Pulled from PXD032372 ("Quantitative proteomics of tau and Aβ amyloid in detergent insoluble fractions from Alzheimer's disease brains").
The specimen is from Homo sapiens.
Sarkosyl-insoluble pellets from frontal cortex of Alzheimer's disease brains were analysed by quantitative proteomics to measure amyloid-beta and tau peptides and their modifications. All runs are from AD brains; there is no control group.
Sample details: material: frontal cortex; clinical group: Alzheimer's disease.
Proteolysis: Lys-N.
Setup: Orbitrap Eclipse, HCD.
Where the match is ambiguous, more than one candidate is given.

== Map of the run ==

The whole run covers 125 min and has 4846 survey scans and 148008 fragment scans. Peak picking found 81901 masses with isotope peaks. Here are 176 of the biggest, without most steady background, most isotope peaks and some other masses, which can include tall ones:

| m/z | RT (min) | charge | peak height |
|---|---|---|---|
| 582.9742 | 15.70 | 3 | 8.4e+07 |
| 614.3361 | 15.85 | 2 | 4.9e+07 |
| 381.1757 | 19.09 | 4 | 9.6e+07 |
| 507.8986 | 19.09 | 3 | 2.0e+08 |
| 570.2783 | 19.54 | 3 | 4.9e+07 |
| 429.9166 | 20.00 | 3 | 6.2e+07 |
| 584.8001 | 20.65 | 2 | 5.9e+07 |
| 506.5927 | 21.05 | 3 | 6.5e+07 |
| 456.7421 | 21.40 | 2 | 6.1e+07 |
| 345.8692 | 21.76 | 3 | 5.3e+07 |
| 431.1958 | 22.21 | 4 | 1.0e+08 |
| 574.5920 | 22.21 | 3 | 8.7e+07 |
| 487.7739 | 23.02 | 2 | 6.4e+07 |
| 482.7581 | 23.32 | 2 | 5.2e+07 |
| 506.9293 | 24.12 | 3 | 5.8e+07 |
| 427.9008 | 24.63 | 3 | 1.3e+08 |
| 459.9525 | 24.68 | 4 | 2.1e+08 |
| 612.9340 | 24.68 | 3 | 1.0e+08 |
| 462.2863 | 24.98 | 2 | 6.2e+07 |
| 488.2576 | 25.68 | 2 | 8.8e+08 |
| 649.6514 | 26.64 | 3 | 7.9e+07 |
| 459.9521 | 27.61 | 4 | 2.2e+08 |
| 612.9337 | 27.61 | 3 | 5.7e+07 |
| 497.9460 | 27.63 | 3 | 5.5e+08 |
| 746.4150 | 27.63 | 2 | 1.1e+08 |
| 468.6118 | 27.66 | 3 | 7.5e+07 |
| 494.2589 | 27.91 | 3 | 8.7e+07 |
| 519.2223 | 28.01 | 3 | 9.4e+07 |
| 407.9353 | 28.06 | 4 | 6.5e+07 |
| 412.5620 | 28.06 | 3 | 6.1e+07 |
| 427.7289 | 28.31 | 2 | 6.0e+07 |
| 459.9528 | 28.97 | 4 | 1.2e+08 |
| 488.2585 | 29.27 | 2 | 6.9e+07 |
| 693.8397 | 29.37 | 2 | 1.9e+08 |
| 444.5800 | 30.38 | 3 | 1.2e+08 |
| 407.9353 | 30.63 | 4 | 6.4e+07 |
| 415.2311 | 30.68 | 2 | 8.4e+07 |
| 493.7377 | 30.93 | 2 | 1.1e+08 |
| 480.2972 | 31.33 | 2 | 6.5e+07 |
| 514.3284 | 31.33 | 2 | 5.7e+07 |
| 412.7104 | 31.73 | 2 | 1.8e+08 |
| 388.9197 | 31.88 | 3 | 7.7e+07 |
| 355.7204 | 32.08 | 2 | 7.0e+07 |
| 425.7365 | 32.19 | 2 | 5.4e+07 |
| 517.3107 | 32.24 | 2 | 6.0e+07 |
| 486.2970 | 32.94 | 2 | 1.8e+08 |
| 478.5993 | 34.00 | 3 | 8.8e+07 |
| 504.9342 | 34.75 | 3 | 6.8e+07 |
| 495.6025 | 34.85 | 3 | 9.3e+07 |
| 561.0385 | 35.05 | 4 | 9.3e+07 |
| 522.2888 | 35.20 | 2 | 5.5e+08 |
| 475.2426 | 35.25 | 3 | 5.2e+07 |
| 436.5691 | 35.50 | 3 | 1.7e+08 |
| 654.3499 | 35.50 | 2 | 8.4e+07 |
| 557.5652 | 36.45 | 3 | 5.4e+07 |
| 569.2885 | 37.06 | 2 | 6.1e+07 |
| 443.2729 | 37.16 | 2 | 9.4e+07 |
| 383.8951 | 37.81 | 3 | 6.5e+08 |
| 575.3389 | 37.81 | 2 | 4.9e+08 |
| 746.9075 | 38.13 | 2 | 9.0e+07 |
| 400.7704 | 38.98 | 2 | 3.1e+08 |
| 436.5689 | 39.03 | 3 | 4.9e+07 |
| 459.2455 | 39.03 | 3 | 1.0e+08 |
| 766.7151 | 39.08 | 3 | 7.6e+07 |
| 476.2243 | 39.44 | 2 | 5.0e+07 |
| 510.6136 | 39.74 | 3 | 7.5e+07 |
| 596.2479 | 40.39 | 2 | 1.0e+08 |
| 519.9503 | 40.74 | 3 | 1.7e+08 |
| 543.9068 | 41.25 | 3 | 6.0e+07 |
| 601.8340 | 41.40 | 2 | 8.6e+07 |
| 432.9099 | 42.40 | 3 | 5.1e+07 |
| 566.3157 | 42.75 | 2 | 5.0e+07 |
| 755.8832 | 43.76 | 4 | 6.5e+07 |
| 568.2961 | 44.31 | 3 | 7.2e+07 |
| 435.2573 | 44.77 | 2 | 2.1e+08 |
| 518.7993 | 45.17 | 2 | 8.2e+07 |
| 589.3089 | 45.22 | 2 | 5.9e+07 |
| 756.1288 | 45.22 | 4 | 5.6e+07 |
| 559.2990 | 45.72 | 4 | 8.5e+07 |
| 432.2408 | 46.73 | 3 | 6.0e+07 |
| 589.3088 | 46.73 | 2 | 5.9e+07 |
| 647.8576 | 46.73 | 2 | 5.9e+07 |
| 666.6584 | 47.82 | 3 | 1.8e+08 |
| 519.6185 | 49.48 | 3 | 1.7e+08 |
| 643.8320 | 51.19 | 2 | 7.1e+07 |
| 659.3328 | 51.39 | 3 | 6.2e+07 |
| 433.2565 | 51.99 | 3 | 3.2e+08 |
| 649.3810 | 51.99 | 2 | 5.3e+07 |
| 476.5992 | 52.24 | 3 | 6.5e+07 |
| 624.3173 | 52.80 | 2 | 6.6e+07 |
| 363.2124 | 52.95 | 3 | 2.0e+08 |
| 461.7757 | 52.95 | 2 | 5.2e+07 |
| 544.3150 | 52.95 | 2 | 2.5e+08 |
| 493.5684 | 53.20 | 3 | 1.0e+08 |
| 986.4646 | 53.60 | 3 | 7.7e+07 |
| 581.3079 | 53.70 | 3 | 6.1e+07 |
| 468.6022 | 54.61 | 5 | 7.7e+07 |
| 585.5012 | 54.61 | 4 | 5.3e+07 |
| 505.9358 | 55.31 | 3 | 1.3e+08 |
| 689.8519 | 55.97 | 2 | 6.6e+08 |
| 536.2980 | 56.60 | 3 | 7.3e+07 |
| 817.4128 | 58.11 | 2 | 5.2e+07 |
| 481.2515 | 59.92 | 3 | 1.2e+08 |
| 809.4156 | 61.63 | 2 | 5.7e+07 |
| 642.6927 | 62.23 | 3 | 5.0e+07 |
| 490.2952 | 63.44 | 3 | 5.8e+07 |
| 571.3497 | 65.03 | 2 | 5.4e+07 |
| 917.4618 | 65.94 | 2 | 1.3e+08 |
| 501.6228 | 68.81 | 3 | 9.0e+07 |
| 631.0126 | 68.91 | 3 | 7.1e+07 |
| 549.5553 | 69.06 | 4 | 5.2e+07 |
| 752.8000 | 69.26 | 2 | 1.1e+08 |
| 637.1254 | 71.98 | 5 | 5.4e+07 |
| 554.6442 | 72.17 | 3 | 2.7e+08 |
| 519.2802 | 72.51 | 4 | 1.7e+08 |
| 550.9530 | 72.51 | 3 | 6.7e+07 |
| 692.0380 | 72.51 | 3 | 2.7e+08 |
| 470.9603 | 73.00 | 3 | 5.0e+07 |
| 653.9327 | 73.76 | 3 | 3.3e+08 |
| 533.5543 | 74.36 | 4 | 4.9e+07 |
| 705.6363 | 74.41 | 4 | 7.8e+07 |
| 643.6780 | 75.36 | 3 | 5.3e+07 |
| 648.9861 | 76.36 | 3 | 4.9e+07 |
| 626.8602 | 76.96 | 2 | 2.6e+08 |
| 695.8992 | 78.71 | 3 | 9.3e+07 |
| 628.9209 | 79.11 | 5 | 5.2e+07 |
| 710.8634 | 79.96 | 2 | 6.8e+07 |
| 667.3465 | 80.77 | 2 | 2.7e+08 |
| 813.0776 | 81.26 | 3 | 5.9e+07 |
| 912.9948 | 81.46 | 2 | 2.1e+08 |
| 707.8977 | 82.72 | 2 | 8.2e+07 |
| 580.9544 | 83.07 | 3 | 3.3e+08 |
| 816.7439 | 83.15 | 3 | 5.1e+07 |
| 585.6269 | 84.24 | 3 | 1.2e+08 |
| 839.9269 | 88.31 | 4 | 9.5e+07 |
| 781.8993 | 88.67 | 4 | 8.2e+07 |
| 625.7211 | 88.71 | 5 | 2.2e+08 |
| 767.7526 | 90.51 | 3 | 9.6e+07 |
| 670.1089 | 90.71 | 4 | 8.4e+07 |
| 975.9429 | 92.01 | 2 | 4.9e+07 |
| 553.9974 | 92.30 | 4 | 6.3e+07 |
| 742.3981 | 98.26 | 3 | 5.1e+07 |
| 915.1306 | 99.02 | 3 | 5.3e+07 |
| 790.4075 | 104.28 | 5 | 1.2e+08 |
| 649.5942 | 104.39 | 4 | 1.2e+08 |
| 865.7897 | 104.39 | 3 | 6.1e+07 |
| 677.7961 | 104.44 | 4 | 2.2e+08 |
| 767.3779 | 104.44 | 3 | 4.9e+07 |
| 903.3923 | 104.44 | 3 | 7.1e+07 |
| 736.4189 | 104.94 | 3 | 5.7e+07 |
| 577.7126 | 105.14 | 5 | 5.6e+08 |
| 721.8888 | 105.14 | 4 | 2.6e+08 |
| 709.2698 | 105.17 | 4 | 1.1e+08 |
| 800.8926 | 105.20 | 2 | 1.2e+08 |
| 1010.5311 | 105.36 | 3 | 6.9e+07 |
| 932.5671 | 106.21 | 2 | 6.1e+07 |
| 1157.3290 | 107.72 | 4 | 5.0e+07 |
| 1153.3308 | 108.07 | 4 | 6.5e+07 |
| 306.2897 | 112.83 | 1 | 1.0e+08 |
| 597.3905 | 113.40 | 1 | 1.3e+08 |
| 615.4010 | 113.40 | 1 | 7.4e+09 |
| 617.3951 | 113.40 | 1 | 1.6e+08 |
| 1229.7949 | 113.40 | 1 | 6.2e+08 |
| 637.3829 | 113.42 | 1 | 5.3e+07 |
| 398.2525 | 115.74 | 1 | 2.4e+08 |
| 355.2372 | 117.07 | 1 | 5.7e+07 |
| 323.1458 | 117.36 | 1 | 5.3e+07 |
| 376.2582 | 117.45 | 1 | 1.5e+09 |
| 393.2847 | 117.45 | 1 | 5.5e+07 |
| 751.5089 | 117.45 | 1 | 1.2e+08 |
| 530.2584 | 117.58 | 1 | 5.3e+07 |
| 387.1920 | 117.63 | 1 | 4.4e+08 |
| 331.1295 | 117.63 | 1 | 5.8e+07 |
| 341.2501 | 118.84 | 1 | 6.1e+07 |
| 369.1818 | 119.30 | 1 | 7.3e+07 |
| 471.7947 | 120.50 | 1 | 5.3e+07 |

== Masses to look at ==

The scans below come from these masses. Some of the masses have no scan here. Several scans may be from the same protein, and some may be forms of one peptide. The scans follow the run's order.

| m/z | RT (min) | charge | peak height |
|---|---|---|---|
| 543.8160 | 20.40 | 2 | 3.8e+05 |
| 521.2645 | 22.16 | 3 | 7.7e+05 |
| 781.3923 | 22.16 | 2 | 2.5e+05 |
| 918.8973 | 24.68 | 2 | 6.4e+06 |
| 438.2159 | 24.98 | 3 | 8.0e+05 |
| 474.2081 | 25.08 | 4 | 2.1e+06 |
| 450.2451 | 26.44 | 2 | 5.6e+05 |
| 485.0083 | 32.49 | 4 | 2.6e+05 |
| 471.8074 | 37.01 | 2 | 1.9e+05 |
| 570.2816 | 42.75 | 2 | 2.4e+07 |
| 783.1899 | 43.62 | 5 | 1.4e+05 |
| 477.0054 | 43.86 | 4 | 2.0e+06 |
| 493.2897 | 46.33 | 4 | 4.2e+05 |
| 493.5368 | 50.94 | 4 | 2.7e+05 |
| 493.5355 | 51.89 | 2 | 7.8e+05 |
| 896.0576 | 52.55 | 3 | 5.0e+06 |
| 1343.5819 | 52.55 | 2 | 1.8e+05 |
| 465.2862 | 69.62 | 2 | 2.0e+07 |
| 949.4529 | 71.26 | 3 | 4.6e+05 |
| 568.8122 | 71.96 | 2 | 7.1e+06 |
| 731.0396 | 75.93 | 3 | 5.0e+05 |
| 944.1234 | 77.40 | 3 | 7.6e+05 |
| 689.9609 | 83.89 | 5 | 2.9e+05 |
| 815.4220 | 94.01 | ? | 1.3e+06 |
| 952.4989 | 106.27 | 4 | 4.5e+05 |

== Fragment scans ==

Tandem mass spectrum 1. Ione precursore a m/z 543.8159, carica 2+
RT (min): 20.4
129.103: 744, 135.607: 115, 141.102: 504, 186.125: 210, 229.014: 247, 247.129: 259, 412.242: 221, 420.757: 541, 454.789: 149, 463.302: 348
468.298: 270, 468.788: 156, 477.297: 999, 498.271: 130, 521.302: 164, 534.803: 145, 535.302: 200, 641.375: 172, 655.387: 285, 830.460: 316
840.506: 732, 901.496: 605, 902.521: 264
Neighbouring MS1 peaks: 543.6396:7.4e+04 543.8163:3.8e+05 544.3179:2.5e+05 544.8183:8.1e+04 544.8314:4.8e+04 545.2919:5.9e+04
Interpretation: KGAKDIAREV - favoured; alternatively KGRNLTGLEV - outside chance
The evidence is split between these peptides.
Explained peaks for the first candidate: b2 186.125 | y2 247.129 | b8-NH3^2 412.242 | b8^2 420.757 | prec-NH3^2 535.302 | b8 840.506

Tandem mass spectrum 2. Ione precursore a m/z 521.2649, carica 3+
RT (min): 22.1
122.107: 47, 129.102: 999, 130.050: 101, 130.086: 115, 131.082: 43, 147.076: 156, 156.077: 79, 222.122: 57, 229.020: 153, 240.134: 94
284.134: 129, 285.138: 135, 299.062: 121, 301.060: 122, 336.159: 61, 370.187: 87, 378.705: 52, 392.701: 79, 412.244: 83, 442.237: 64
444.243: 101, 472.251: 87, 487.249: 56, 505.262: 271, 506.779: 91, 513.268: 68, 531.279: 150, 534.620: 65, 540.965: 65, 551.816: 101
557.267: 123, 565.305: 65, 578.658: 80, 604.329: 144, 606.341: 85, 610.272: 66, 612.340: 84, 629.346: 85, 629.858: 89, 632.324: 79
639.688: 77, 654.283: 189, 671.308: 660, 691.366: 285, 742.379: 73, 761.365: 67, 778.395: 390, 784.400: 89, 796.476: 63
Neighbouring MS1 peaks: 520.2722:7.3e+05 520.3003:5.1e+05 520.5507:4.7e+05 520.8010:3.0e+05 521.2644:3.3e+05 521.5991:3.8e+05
Interpretation: KQGQDNLSSVKETQ - secure
Explained peaks: y1-NH3 130.050 | y1 147.076 | b2-NH3 240.134 | b6^2 336.159 | b7^2 392.701 | b4 442.237 | int. SVKE 444.243 | y4-H2O 487.249 | y4 505.262 | b5 557.267 | y5 604.329 | b6-NH3 654.283 | b6 671.308 | y6 691.366 | y7-NH3 761.365 | y7 778.395 | b7 784.400

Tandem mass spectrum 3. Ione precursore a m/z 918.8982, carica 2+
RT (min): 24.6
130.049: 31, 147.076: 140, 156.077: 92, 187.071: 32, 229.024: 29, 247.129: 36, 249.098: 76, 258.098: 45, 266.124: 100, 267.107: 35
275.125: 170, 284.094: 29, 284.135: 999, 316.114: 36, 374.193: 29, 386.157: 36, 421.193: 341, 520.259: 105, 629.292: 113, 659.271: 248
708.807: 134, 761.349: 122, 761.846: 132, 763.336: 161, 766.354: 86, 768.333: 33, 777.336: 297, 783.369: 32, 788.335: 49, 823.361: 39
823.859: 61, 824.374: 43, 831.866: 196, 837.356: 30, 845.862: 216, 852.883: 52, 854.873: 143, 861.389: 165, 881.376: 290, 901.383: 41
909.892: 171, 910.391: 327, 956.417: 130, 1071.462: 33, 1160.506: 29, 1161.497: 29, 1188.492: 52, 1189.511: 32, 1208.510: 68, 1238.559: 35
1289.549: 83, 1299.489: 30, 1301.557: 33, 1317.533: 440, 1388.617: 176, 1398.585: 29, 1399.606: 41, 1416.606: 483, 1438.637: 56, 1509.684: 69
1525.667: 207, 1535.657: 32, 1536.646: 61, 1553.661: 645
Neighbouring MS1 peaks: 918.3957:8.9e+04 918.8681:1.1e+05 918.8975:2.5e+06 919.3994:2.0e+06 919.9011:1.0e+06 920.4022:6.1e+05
Interpretation: KSWEDNQQGDEALDTT - uncertain
Explained peaks: y5 520.259 | b11^2 659.271 | prec-H2O^2 909.892 | prec-NH3^2 910.391 | b10 1188.492 | b11 1317.533

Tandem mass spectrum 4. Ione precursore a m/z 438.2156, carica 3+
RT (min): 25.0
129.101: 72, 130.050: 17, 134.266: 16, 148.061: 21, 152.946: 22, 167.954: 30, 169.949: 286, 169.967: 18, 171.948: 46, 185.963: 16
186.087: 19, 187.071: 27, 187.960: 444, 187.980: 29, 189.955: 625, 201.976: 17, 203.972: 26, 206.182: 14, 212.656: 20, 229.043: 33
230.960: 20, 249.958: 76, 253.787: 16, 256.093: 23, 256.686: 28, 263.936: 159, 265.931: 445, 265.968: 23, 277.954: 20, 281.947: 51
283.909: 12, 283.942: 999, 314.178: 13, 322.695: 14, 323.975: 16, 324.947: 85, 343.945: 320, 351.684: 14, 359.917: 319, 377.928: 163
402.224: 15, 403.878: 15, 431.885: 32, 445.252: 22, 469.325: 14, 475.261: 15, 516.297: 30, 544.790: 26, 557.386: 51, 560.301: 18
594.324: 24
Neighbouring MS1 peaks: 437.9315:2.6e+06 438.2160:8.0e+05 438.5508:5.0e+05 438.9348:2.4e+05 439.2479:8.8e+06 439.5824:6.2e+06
Interpretation: none found

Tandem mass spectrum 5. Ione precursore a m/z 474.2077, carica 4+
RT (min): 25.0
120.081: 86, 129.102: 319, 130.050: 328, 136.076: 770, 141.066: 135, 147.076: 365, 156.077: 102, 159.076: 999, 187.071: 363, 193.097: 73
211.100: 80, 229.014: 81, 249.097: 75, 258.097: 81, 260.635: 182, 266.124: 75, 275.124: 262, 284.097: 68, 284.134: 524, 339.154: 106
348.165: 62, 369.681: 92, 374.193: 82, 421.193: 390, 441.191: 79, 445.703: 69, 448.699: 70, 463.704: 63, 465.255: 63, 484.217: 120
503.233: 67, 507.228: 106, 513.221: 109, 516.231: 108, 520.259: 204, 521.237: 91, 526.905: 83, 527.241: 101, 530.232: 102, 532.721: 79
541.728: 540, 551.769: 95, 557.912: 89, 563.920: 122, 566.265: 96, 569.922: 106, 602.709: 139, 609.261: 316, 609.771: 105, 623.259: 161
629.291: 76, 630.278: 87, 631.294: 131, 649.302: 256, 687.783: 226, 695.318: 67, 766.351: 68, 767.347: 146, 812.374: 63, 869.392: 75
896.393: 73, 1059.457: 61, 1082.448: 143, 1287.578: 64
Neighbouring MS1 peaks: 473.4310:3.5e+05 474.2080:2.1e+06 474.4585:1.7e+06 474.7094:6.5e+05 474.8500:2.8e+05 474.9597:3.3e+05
Interpretation: KSWE[Carbamidomethyl]DNQQGDEALDTT - outside chance; alternatively KSWED[Carbamidomethyl]NQQGDEALDTT - outside chance; alternatively KSWEDNQQGD[Carbamidomethyl]EALDTT - outside chance
Too few site-determining ions to place the modification firmly.
Explained peaks for the first candidate: b3-NH3^2 193.097 | y5 520.259 | b10^2 623.259 | y6-H2O 631.294 | y6 649.302 | b11^2 687.783 | y10-H2O 1059.457

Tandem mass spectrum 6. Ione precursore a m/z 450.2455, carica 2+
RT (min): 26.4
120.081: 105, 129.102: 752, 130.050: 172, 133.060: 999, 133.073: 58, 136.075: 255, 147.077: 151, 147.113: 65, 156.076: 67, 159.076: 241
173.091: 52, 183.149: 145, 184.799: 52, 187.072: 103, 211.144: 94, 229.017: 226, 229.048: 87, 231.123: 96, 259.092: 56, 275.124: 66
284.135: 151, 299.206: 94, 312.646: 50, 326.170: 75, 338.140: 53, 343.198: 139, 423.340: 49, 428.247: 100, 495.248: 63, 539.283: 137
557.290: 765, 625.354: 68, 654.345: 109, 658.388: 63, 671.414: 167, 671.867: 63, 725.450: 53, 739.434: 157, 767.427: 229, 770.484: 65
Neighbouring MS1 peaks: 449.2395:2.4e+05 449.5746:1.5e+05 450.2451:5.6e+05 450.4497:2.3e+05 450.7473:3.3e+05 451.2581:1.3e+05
Interpretation: KAVEEPLN - secure
Explained peaks: y1 133.060 | int. PL-CO 183.149 | int. PL 211.144 | int. EE 259.092 | b3 299.206 | y3-NH3 326.170 | y3 343.198 | b4 428.247 | b5-H2O 539.283 | b5 557.290 | b6 654.345 | a7 739.434 | b7 767.427

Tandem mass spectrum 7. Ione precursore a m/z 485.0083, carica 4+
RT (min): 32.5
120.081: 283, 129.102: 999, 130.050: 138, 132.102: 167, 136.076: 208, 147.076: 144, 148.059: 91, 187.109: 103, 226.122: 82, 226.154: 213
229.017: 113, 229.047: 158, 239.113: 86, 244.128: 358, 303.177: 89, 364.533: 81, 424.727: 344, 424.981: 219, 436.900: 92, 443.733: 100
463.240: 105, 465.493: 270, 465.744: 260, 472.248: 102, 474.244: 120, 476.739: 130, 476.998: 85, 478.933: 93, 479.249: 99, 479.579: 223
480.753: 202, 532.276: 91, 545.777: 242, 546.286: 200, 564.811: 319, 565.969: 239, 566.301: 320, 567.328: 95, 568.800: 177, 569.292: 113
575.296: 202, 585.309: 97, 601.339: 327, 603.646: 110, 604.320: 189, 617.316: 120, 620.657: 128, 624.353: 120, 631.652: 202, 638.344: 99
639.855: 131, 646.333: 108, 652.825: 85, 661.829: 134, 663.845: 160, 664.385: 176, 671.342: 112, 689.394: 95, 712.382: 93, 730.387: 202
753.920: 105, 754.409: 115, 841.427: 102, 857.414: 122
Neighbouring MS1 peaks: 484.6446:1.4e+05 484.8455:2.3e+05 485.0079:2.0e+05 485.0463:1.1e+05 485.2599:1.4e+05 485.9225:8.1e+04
Interpretation: KGNMEVARIHAENAIRQ - secure
Explained peaks: y1-NH3 130.050 | y1 147.076 | y2 303.177 | b8^2 443.733 | prec-NH3^4 480.753 | b10^2 568.800 | y5 601.339 | y16^3 603.646 | b11^2 604.320 | y11^2 639.855 | y12^2 689.394 | y6-H2O 712.382 | y6 730.387 | y13^2 753.920

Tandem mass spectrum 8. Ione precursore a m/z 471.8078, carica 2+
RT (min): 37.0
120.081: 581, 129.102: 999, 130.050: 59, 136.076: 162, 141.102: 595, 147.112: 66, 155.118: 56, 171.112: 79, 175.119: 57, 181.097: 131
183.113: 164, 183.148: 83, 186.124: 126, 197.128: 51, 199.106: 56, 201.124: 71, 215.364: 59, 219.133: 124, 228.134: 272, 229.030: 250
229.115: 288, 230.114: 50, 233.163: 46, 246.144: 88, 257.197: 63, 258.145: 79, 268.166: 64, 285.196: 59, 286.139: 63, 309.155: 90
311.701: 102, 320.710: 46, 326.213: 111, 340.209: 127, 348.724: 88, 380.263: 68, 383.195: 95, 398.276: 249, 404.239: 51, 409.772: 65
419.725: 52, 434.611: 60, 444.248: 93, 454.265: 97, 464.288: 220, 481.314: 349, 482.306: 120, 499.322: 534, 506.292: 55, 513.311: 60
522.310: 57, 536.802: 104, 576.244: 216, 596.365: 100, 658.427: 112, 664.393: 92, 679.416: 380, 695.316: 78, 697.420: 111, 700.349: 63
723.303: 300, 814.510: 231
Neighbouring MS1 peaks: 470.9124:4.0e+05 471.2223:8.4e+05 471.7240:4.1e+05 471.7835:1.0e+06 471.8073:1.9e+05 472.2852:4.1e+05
Interpretation: KGVLVRASL - uncertain; alternatively KGVIELRK - outside chance
The evidence is split between these peptides.
Explained peaks for the first candidate: b2 186.124 | y2-H2O 201.124 | y2 219.133 | a3 257.197 | b3-NH3 268.166 | b3 285.196 | y6-H2O^2 320.710 | b4-H2O 380.263 | b4 398.276 | y6 658.427 | y8 814.510

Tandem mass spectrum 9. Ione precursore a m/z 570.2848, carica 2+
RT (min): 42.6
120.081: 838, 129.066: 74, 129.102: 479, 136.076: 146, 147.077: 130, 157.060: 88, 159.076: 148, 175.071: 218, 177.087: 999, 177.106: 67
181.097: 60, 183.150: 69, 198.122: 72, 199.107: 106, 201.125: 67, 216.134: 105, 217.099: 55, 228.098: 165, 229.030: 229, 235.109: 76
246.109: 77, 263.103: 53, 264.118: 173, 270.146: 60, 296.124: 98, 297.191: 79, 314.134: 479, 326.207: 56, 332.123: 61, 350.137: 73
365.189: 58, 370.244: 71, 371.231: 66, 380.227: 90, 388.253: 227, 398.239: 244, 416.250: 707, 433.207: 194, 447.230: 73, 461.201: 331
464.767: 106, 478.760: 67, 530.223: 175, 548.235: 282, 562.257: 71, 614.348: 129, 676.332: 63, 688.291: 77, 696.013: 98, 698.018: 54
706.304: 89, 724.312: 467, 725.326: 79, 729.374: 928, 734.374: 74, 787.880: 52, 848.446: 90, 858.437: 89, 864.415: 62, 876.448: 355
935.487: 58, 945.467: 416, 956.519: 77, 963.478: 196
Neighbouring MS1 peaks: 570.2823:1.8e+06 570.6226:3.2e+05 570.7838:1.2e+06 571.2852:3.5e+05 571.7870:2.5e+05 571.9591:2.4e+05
Interpretation: KSTVPTDFSSA - secure
Explained peaks: Imm-F 120.081 | int. SS-CO 147.077 | int. SS-H2O 157.060 | y2-H2O 159.076 | int. SS 175.071 | y2 177.087 | b2-H2O 198.122 | b2-NH3 199.107 | int. TV 201.125 | b2 216.134 | int. FS 235.109 | y3-H2O 246.109 | int. DF 263.103 | y3 264.118 | int. PTD-H2O 296.124 | int. PTD 314.134 | b7^2 365.189 | a4 388.253 | b4-H2O 398.239 | b4 416.250 | int. PTDF 461.201 | int. PTDFS 548.235 | b6 614.348 | y7-H2O 706.304 | y7 724.312 | b7 729.374 | a8 848.446 | b8-H2O 858.437 | b8 876.448 | a9 935.487 | b9-H2O 945.467 | b9 963.478

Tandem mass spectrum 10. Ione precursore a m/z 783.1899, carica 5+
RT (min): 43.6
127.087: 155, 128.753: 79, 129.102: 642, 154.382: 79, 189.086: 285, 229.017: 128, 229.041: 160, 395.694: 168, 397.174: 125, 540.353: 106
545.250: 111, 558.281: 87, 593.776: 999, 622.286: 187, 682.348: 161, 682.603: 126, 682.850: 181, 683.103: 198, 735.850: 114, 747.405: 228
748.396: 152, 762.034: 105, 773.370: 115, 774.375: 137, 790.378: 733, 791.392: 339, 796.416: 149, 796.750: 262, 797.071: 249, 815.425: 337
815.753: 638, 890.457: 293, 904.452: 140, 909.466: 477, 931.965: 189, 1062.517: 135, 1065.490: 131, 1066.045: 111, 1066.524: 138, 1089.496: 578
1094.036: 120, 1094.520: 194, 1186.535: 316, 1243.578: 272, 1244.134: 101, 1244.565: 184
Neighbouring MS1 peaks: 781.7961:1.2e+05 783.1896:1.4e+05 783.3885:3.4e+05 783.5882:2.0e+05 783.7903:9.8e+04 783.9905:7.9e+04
Interpretation: KIAVQP[Oxidation]GTVGPQGRRGPP[Oxidation]GAPGEM[Oxidation]GPQGPP[Oxidation]GEP[Oxidation]GFRGAP[Oxidation]G - outside chance; alternatively KIAVQP[Oxidation]GTVGPQGRRGPPGAP[Oxidation]GEM[Oxidation]GPQGPP[Oxidation]GEP[Oxidation]GFRGAP[Oxidation]G - outside chance
Too few site-determining ions to place the modification firmly.
Explained peaks for the first candidate: y2 189.086 | y8^2 395.694 | int. PP[Oxidation]GE 397.174 | b5 540.353 | y11^2 545.250 | y12^2 593.776 | y13^2 622.286 | b23^3 747.405 | y8-NH3 773.370 | y8 790.378 | b24^3 796.416 | b24^3 iso1 796.750 | b25^3 815.425 | b25^3 iso1 815.753 | b27^3 890.457 | b28^3 909.466 | y11 1089.496 | y12 1186.535 | y13 1243.578

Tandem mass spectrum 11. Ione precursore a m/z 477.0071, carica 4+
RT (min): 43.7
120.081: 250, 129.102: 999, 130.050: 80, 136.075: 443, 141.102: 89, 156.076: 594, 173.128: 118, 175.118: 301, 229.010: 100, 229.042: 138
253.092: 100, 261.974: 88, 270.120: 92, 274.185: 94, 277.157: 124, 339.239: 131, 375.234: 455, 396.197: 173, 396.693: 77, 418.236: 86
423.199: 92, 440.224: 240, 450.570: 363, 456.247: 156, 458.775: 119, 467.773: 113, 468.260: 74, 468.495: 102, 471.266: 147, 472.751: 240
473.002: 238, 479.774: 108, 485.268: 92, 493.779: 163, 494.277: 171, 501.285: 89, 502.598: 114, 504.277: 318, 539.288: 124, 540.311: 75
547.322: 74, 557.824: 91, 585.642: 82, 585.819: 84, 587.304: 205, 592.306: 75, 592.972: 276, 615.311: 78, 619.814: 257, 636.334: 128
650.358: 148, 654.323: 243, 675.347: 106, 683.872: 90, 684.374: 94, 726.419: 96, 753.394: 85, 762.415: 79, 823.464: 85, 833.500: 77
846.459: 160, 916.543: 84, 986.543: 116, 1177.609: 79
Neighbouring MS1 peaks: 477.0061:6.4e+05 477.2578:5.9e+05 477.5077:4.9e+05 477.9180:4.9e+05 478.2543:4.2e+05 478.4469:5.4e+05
Interpretation: KGNRPAILTYHDVGLNH - probable
Explained peaks: Imm-Y 136.075 | y1 156.076 | y2-NH3 253.092 | y2 270.120 | y7^2 396.197 | y4-NH3 423.199 | y4 440.224 | b12^3 456.247 | b9-NH3^2 467.773 | prec-NH3^4 472.751 | prec-NH3^4 iso1 473.002 | y5 539.288 | b10^2 557.824 | y16^3 592.972 | y6 654.323 | b12-NH3^2 675.347 | b12^2 683.872 | b12^2 iso1 684.374 | b14-NH3^2 753.394 | b8-NH3 833.500

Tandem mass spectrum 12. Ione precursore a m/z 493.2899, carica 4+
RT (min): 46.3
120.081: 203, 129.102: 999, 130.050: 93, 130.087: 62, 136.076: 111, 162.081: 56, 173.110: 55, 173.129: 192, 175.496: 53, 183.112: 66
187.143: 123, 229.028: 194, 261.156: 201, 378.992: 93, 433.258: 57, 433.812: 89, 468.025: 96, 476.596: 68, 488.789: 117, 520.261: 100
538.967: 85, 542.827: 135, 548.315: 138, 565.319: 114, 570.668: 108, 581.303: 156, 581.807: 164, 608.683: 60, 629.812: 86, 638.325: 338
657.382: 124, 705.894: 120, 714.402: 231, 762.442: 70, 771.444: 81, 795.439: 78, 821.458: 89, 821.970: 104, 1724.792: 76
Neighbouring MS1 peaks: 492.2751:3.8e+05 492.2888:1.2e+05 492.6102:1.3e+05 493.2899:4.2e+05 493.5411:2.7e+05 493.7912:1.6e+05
Interpretation: KSLTINGKEQLLRLDNK - probable
Explained peaks: y1-H2O 129.102 | y1-NH3 130.087 | y2 261.156 | y12^3 476.596 | prec-H2O^4 488.789 | b15^3 570.668 | b16^3 608.683 | b6 657.382 | y12-NH3^2 705.894 | b7 714.402 | y13-NH3^2 762.442 | y14^2 821.458

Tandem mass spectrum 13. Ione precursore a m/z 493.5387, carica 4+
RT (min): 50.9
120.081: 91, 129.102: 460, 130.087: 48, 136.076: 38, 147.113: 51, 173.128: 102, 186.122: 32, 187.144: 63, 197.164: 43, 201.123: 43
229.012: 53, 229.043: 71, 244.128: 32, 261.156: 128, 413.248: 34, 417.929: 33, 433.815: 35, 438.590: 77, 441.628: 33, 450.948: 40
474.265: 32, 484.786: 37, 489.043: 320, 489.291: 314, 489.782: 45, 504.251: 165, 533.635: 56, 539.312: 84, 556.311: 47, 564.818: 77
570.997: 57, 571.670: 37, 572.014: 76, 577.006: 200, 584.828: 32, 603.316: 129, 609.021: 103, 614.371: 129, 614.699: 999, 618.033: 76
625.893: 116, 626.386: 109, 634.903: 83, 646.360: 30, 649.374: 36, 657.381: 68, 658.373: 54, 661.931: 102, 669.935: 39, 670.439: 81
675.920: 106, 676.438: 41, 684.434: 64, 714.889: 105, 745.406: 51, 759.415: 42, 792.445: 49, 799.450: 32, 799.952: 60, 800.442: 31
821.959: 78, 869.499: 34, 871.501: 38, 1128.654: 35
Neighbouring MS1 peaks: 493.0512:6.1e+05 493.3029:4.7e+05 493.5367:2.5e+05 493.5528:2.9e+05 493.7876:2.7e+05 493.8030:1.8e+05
Relative to scan 12, this peptide measures about 1.00 Da heavier. The peaks in common include that scan's y2. Moved by the same mass, divided by the ion's charge: that scan's b6 to 658.373, b15^3 to 570.997, y14^2 to 821.959.
Interpretation: KSLTIN[Deamidated]GKEQLLRLDNK - probable
Explained peaks: y1-H2O 129.102 | y1-NH3 130.087 | y1 147.113 | y2-NH3 244.128 | y2 261.156 | b8-H2O^2 413.248 | y11^3 438.590 | y9-NH3^2 556.311 | y9^2 564.818 | b15^3 570.997 | y11^2 657.381 | b6 658.373 | y12^2 714.889 | y14^2 821.959 | y15-H2O^2 869.499

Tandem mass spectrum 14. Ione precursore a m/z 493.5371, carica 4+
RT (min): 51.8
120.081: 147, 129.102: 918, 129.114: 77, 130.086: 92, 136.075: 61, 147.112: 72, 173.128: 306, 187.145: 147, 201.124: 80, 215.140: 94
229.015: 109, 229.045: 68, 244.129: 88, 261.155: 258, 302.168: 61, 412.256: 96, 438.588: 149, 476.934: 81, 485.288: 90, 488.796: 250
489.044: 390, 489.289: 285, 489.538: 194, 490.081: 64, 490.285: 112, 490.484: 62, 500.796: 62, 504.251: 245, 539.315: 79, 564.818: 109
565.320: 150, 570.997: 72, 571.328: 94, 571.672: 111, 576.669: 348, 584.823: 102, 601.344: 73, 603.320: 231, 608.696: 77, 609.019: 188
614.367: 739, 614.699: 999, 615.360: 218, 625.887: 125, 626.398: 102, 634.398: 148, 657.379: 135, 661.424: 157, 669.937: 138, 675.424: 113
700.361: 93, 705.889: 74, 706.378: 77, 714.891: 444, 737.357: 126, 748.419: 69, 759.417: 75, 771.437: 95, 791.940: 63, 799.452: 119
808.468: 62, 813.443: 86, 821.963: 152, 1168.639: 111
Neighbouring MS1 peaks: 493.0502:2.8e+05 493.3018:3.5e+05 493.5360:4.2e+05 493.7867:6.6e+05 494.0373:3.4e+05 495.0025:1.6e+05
Same precursor as scan 13. The peaks in common include scan 13's b15^3, y1, y2, y9^2, y11^2, y11^3, y12^2 and y14^2.
Interpretation: KSLTIN[Deamidated]GKEQLLRLDNK - probable
Explained peaks: y1-H2O 129.102 | Imm-R 129.114 | y1-NH3 130.086 | y1 147.112 | y2-NH3 244.129 | y2 261.155 | int. SLT 302.168 | b4-H2O 412.256 | y11^3 438.588 | y12^3 476.934 | prec-NH3^4 489.289 | prec-NH3^4 iso1 489.538 | y9^2 564.818 | y9^2 iso1 565.320 | b15^3 570.997 | b15^3 iso1 571.328 | b16^3 609.019 | y11^2 657.379 | y12-H2O^2 705.889 | y12-NH3^2 706.378 | y12^2 714.891 | y13^2 771.437 | y14-NH3^2 813.443 | y14^2 821.963

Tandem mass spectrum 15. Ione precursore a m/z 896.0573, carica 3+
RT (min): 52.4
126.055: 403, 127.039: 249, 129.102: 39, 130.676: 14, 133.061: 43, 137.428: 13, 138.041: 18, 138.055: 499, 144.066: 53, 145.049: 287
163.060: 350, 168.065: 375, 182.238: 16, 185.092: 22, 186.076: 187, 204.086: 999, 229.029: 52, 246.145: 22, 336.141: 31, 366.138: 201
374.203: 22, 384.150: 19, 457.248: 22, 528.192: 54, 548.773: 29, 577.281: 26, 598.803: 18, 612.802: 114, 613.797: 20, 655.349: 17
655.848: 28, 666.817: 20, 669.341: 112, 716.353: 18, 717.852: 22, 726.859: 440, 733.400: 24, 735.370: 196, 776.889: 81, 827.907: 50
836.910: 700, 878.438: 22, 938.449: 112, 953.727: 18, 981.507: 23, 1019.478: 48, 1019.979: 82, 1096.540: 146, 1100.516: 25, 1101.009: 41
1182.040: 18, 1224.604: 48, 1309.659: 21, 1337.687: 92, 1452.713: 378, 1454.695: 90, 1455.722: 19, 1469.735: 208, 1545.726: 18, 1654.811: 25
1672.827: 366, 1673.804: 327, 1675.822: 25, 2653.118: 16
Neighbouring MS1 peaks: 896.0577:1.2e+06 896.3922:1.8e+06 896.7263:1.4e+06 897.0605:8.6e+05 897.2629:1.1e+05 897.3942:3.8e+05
Interpretation: KGRDIYTFDGALN[Glycan:HexNAc2Hex5] - probable
Explained peaks: y1 133.061 | oxonium HexNAc fragment 138.055 | oxonium HexNAc fragment 144.066 | oxonium HexNAc-2H2O 168.065 | oxonium HexNAc-H2O 186.076 | oxonium HexNAc 204.086 | y2 246.145 | oxonium HexHexNAc 366.138 | y4 374.203 | b4 457.248 | oxonium Hex2HexNAc 528.192 | b9^2 548.773 | b10^2 577.281 | b11^2 612.802 | b12^2 669.341 | b6 733.400 | Y0^2 735.370 | Y1^2 836.910 | Y2^2 938.449 | b8 981.507 | Y3^2 1019.478 | Y3^2 iso1 1019.979 | b9 1096.540 | Y4^2 1100.516 | Y4^2 iso1 1101.009 | b11 1224.604 | b12 1337.687 | Y0 1469.735 | Y1 1672.827

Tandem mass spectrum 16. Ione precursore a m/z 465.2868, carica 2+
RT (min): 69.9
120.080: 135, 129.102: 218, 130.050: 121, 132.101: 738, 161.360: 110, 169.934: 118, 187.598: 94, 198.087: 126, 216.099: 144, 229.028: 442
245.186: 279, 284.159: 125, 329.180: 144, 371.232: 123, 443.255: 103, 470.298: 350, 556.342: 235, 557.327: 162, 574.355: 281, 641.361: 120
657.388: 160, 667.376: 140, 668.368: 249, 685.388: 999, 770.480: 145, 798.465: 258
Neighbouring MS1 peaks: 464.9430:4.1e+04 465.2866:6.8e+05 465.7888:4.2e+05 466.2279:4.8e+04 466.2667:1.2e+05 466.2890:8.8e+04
Interpretation: KIEVSQLL - secure
Explained peaks: y1 132.101 | int. SQ-H2O 198.087 | int. SQ 216.099 | y2 245.186 | int. SQL 329.180 | b3 371.232 | y4-NH3 443.255 | b4 470.298 | b5 557.327 | a6 657.388 | b6-H2O 667.376 | b6-NH3 668.368 | b6 685.388 | a7 770.480 | b7 798.465

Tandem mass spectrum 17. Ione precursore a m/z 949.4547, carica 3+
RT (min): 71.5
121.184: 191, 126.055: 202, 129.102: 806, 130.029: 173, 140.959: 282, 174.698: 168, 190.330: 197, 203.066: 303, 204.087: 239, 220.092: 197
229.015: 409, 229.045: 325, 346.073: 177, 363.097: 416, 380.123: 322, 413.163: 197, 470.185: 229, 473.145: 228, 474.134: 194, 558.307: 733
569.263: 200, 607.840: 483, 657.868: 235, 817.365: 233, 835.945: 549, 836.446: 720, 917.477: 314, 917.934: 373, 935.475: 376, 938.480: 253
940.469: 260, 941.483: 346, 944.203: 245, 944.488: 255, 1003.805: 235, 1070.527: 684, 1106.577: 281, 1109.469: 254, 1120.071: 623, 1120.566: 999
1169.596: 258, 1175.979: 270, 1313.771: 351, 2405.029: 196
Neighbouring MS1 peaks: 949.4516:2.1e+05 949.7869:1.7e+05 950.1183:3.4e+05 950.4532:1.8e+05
Interpretation: KTLRC[Carbamidomethyl]PVM[Oxidation]LVVGDNAPAEDGVVEC[Carbamidomethyl]NS - probable
Explained peaks: y2-NH3 203.066 | y2 220.092 | y3-NH3 363.097 | y3 380.123 | int. PAED 413.163 | int. PAEDG 470.185 | b9^2 558.307 | b10^2 607.840 | b15^2 835.945 | b15^2 iso1 836.446 | b20^2 1070.527 | b21^2 1120.071 | b21^2 iso1 1120.566 | b22^2 1169.596

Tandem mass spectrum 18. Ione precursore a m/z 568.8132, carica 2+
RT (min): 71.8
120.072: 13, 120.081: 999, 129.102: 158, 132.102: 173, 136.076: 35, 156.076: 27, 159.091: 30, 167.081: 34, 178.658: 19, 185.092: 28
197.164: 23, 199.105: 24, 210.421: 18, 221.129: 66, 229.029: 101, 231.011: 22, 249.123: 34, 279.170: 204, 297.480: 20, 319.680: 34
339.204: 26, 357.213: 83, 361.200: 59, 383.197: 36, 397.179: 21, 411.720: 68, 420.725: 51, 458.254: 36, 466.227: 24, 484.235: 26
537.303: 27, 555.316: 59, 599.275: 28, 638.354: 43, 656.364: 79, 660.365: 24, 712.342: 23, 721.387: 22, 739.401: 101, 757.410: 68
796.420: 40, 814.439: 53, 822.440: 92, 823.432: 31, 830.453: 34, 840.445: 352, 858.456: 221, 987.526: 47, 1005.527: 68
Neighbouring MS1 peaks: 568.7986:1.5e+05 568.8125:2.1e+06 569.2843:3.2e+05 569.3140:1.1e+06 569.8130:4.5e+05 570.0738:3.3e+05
Interpretation: KLDPTTTTFL - secure
Explained peaks: Imm-F 120.081 | y1 132.102 | int. TF-CO 221.129 | int. TF 249.123 | y2 279.170 | b6-H2O^2 319.680 | b3-H2O 339.204 | b3 357.213 | b8-H2O^2 420.725 | b5-H2O 537.303 | b5 555.316 | b6-H2O 638.354 | b6 656.364 | b7-H2O 739.401 | b7 757.410 | b8-H2O 840.445 | b8 858.456 | b9 1005.527

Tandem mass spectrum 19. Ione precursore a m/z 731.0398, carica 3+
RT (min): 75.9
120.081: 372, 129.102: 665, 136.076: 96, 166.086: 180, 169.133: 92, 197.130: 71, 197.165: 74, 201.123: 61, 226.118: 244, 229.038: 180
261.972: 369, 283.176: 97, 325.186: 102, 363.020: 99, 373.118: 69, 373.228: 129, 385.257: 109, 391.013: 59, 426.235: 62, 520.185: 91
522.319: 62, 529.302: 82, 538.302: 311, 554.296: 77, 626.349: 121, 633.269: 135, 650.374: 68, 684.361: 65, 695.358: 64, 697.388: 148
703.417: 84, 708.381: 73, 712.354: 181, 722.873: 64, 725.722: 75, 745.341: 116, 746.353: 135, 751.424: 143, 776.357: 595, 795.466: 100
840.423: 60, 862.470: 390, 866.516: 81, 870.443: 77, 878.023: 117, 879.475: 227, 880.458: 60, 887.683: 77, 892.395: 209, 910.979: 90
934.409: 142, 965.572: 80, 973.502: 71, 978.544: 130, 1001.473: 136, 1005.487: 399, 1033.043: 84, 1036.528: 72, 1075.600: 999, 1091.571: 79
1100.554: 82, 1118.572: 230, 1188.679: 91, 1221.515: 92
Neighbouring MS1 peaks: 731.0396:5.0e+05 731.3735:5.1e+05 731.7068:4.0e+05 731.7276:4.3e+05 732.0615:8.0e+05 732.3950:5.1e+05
Interpretation: KM[Oxidation]ADSGGLPQVTQPGKLTEAF - probable
Explained peaks: Imm-F 120.081 | y1 166.086 | b3-CH4SO 283.176 | y6 708.381 | b8 776.357 | y8 862.470 | y9-NH3 973.502 | b10 1001.473 | y10 1091.571 | b11 1100.554
Probably co-isolated: KMIPC[Carbamidomethyl]DFLIPVQTQHPIR, 3+, precursor 731.73. Ions: b3 373.228 | y3 385.257 | y5 650.374 | b6 745.341 | y6 751.424 | y7 879.475 | y8 978.544 | b8 1005.487 | y9 1075.600 | b9 1118.572 | y10 1188.679

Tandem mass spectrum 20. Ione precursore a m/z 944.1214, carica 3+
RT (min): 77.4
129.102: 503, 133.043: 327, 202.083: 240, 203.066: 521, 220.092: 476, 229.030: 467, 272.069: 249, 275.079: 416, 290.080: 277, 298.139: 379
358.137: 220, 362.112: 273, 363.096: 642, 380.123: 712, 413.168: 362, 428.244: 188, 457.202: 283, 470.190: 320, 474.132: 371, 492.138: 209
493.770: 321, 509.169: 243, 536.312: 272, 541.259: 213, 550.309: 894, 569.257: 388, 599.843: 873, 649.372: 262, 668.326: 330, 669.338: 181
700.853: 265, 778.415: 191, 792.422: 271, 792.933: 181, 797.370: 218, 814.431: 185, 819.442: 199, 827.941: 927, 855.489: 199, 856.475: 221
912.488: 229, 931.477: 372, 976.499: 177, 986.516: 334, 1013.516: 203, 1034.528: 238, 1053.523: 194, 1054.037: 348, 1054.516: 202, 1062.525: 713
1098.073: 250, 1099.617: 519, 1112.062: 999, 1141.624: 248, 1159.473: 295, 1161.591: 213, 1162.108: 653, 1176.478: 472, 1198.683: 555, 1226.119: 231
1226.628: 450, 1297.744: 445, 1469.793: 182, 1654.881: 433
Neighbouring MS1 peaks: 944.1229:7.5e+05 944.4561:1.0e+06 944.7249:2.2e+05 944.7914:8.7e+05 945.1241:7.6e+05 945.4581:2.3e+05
Compared with scan 17, the neutral mass is about 16.00 Da lighter. The peaks in common include that scan's y2 and y3. Moved by the same mass, divided by the ion's charge: scan 17's b9^2 to 550.309, b10^2 to 599.843, b15^2 to 827.941, b20^2 to 1062.525, b21^2 to 1112.062.
Interpretation: KTLRC[Carbamidomethyl]PVMLVVGDNAPAEDGVVEC[Carbamidomethyl]NS - secure
Explained peaks: Imm-C(cam) 133.043 | y2-H2O 202.083 | y2-NH3 203.066 | y2 220.092 | int. EC[Carbamidomethyl]-H2O 272.069 | int. C[Carbamidomethyl]N 275.079 | int. EC[Carbamidomethyl] 290.080 | int. PAE 298.139 | int. GDNA 358.137 | y3-H2O 362.112 | y3-NH3 363.096 | y3 380.123 | int. PAED 413.168 | b7^2 428.244 | int. PAEDG 470.190 | y4-NH3 492.138 | b8^2 493.770 | y4 509.169 | b9^2 550.309 | int. PAEDGV 569.257 | b10^2 599.843 | b11^2 649.372 | b14^2 792.422 | b15-NH3^2 819.442 | b15^2 827.941 | b7 855.489 | b18^2 976.499 | b8 986.516 | b20-H2O^2 1053.523 | b20-NH3^2 1054.037 | b20^2 1062.525 | b9 1099.617 | b21^2 1112.062 | y11-NH3 1159.473 | b22^2 1161.591 | y11 1176.478 | b10 1198.683 | b23^2 1226.119 | b23^2 iso1 1226.628 | b11 1297.744 | b13 1469.793 | b15 1654.881

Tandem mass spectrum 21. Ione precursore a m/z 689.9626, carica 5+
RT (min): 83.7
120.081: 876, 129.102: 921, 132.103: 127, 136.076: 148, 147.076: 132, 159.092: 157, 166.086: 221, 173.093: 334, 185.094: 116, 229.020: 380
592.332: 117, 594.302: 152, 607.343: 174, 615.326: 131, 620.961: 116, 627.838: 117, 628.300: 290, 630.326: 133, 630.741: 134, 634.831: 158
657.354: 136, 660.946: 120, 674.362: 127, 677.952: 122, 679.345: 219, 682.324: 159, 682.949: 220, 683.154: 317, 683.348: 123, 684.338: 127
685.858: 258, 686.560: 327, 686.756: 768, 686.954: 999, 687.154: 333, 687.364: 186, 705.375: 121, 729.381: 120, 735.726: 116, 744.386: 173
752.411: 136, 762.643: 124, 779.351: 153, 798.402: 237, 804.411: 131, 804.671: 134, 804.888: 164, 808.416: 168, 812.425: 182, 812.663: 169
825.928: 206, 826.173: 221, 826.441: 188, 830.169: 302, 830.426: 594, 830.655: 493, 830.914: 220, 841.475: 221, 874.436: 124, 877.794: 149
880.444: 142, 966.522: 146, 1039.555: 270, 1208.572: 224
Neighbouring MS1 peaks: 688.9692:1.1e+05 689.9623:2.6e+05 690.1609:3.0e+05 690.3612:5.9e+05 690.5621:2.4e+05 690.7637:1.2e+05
Interpretation: unknown

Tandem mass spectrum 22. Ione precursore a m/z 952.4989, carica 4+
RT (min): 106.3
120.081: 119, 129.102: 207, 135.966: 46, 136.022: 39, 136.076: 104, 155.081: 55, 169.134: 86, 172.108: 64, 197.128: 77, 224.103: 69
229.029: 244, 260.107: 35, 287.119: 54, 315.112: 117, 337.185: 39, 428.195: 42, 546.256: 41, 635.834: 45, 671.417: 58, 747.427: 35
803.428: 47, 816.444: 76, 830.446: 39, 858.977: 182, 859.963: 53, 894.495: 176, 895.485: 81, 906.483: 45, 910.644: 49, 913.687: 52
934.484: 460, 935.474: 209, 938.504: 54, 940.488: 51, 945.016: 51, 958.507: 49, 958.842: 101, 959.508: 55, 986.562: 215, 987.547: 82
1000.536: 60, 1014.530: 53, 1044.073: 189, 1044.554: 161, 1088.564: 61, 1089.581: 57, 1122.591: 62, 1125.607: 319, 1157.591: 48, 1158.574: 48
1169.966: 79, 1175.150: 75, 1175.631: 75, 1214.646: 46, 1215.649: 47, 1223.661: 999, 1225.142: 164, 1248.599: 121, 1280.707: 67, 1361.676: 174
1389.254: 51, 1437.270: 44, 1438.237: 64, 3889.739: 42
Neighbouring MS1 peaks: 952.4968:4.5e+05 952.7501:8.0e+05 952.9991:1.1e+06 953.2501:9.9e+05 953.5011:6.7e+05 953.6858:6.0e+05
Interpretation: KGQGVYLGMPGC[Carbamidomethyl]LPVYDALAGEFIRASGVEARQALL - probable
Explained peaks: Imm-F 120.081 | Imm-Y 136.076 | int. PG 155.081 | int. PV-CO 169.134 | int. PV 197.128 | int. PGC[Carbamidomethyl] 315.112 | int. PGC[Carbamidomethyl]L 428.195 | int. PVYDA 546.256 | y6 671.417 | b8 803.428 | y15^2 830.446 | y16^2 858.977 | y17^2 894.495 | b9 934.484 | y27^3 958.507 | y27^3 iso1 958.842 | y19^2 986.562 | y20^2 1044.073 | b11 1088.564 | y21^2 1125.607 | y22^2 1175.150 | y23-H2O^2 1214.646 | y23^2 1223.661 | b12 1248.599 | b13 1361.676 | y27^2 1437.270

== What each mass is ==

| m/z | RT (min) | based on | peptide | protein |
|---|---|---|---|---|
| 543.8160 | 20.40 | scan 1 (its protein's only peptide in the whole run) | KGAKDIAREV (uncertain) | SV2C, if the peptide is right (rests on one peptide) |
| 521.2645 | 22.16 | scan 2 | KQGQDNLSSVKETQ | ERP29 |
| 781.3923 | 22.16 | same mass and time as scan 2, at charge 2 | KQGQDNLSSVKETQ | ERP29 |
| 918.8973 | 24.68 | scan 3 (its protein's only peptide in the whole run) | KSWEDNQQGDEALDTT (uncertain) | SPOCK2, if the peptide is right (rests on one peptide) |
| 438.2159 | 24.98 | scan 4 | unassigned | - |
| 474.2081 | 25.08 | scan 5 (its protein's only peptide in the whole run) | KSWE[Carbamidomethyl]DNQQGDEALDTT (only a guess) | SPOCK2, if the peptide is right (rests on one peptide) |
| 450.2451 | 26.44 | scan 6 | KAVEEPLN | CD47 |
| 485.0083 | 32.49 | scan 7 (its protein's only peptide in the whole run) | KGNMEVARIHAENAIRQ | CHMP1B (rests on one peptide) |
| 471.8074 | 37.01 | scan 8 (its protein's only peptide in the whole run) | KGVLVRASL (only a guess) | MAGI3, if the peptide is right (rests on one peptide) |
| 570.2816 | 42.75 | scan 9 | KSTVPTDFSSA | CD47 |
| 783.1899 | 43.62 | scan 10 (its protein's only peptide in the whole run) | KIAVQP[Oxidation]GTVGPQGRRGPP[Oxidation]GAPGEM[Oxidation]GPQGPP[Oxidation]GEP[Oxidation]GFRGAP[Oxidation]G (only a guess) | COL4A2, if the peptide is right (rests on one peptide) |
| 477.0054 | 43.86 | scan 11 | KGNRPAILTYHDVGLNH | NDRG4 |
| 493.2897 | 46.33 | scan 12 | KSLTINGKEQLLRLDNK | DNAJB6 |
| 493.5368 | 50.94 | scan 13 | KSLTIN[Deamidated]GKEQLLRLDNK | DNAJB6 |
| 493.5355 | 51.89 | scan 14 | KSLTIN[Deamidated]GKEQLLRLDNK | DNAJB6 |
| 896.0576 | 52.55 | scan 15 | KGRDIYTFDGALN[Glycan:HexNAc2Hex5] | CD47 |
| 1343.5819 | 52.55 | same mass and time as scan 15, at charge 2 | KGRDIYTFDGALN[Glycan:HexNAc2Hex5] | CD47 |
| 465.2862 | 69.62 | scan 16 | KIEVSQLL | CD47 |
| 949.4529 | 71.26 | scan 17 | KTLRC[Carbamidomethyl]PVM[Oxidation]LVVGDNAPAEDGVVEC[Carbamidomethyl]NS | NDRG4 |
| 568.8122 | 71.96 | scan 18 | KLDPTTTTFL | NDRG4 |
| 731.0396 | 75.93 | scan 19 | KM[Oxidation]ADSGGLPQVTQPGKLTEAF | NDRG4 |
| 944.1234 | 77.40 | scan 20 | KTLRC[Carbamidomethyl]PVMLVVGDNAPAEDGVVEC[Carbamidomethyl]NS | NDRG4 |
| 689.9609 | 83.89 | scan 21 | unassigned | - |
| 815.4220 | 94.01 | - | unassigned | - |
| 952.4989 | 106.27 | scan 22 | KGQGVYLGMPGC[Carbamidomethyl]LPVYDALAGEFIRASGVEARQALL | ERP29 |

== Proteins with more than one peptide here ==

- Scans 2 and 22: 2 peptides of Endoplasmic reticulum resident protein 29 (ERP29, P30040). These scans cover residues 146-195 of its 261 residues.
- Scans 6, 9, 15 and 16: 4 peptides of Leukocyte surface antigen CD47 (CD47, Q08722). These scans cover residues 61-92 and 304-311 of its 323 residues.
- Scans 11, 17, 18, 19 and 20: 4 peptides of Protein NDRG4 (NDRG4, Q9ULP0). These scans cover residues 27-43 and 223-279 of its 352 residues.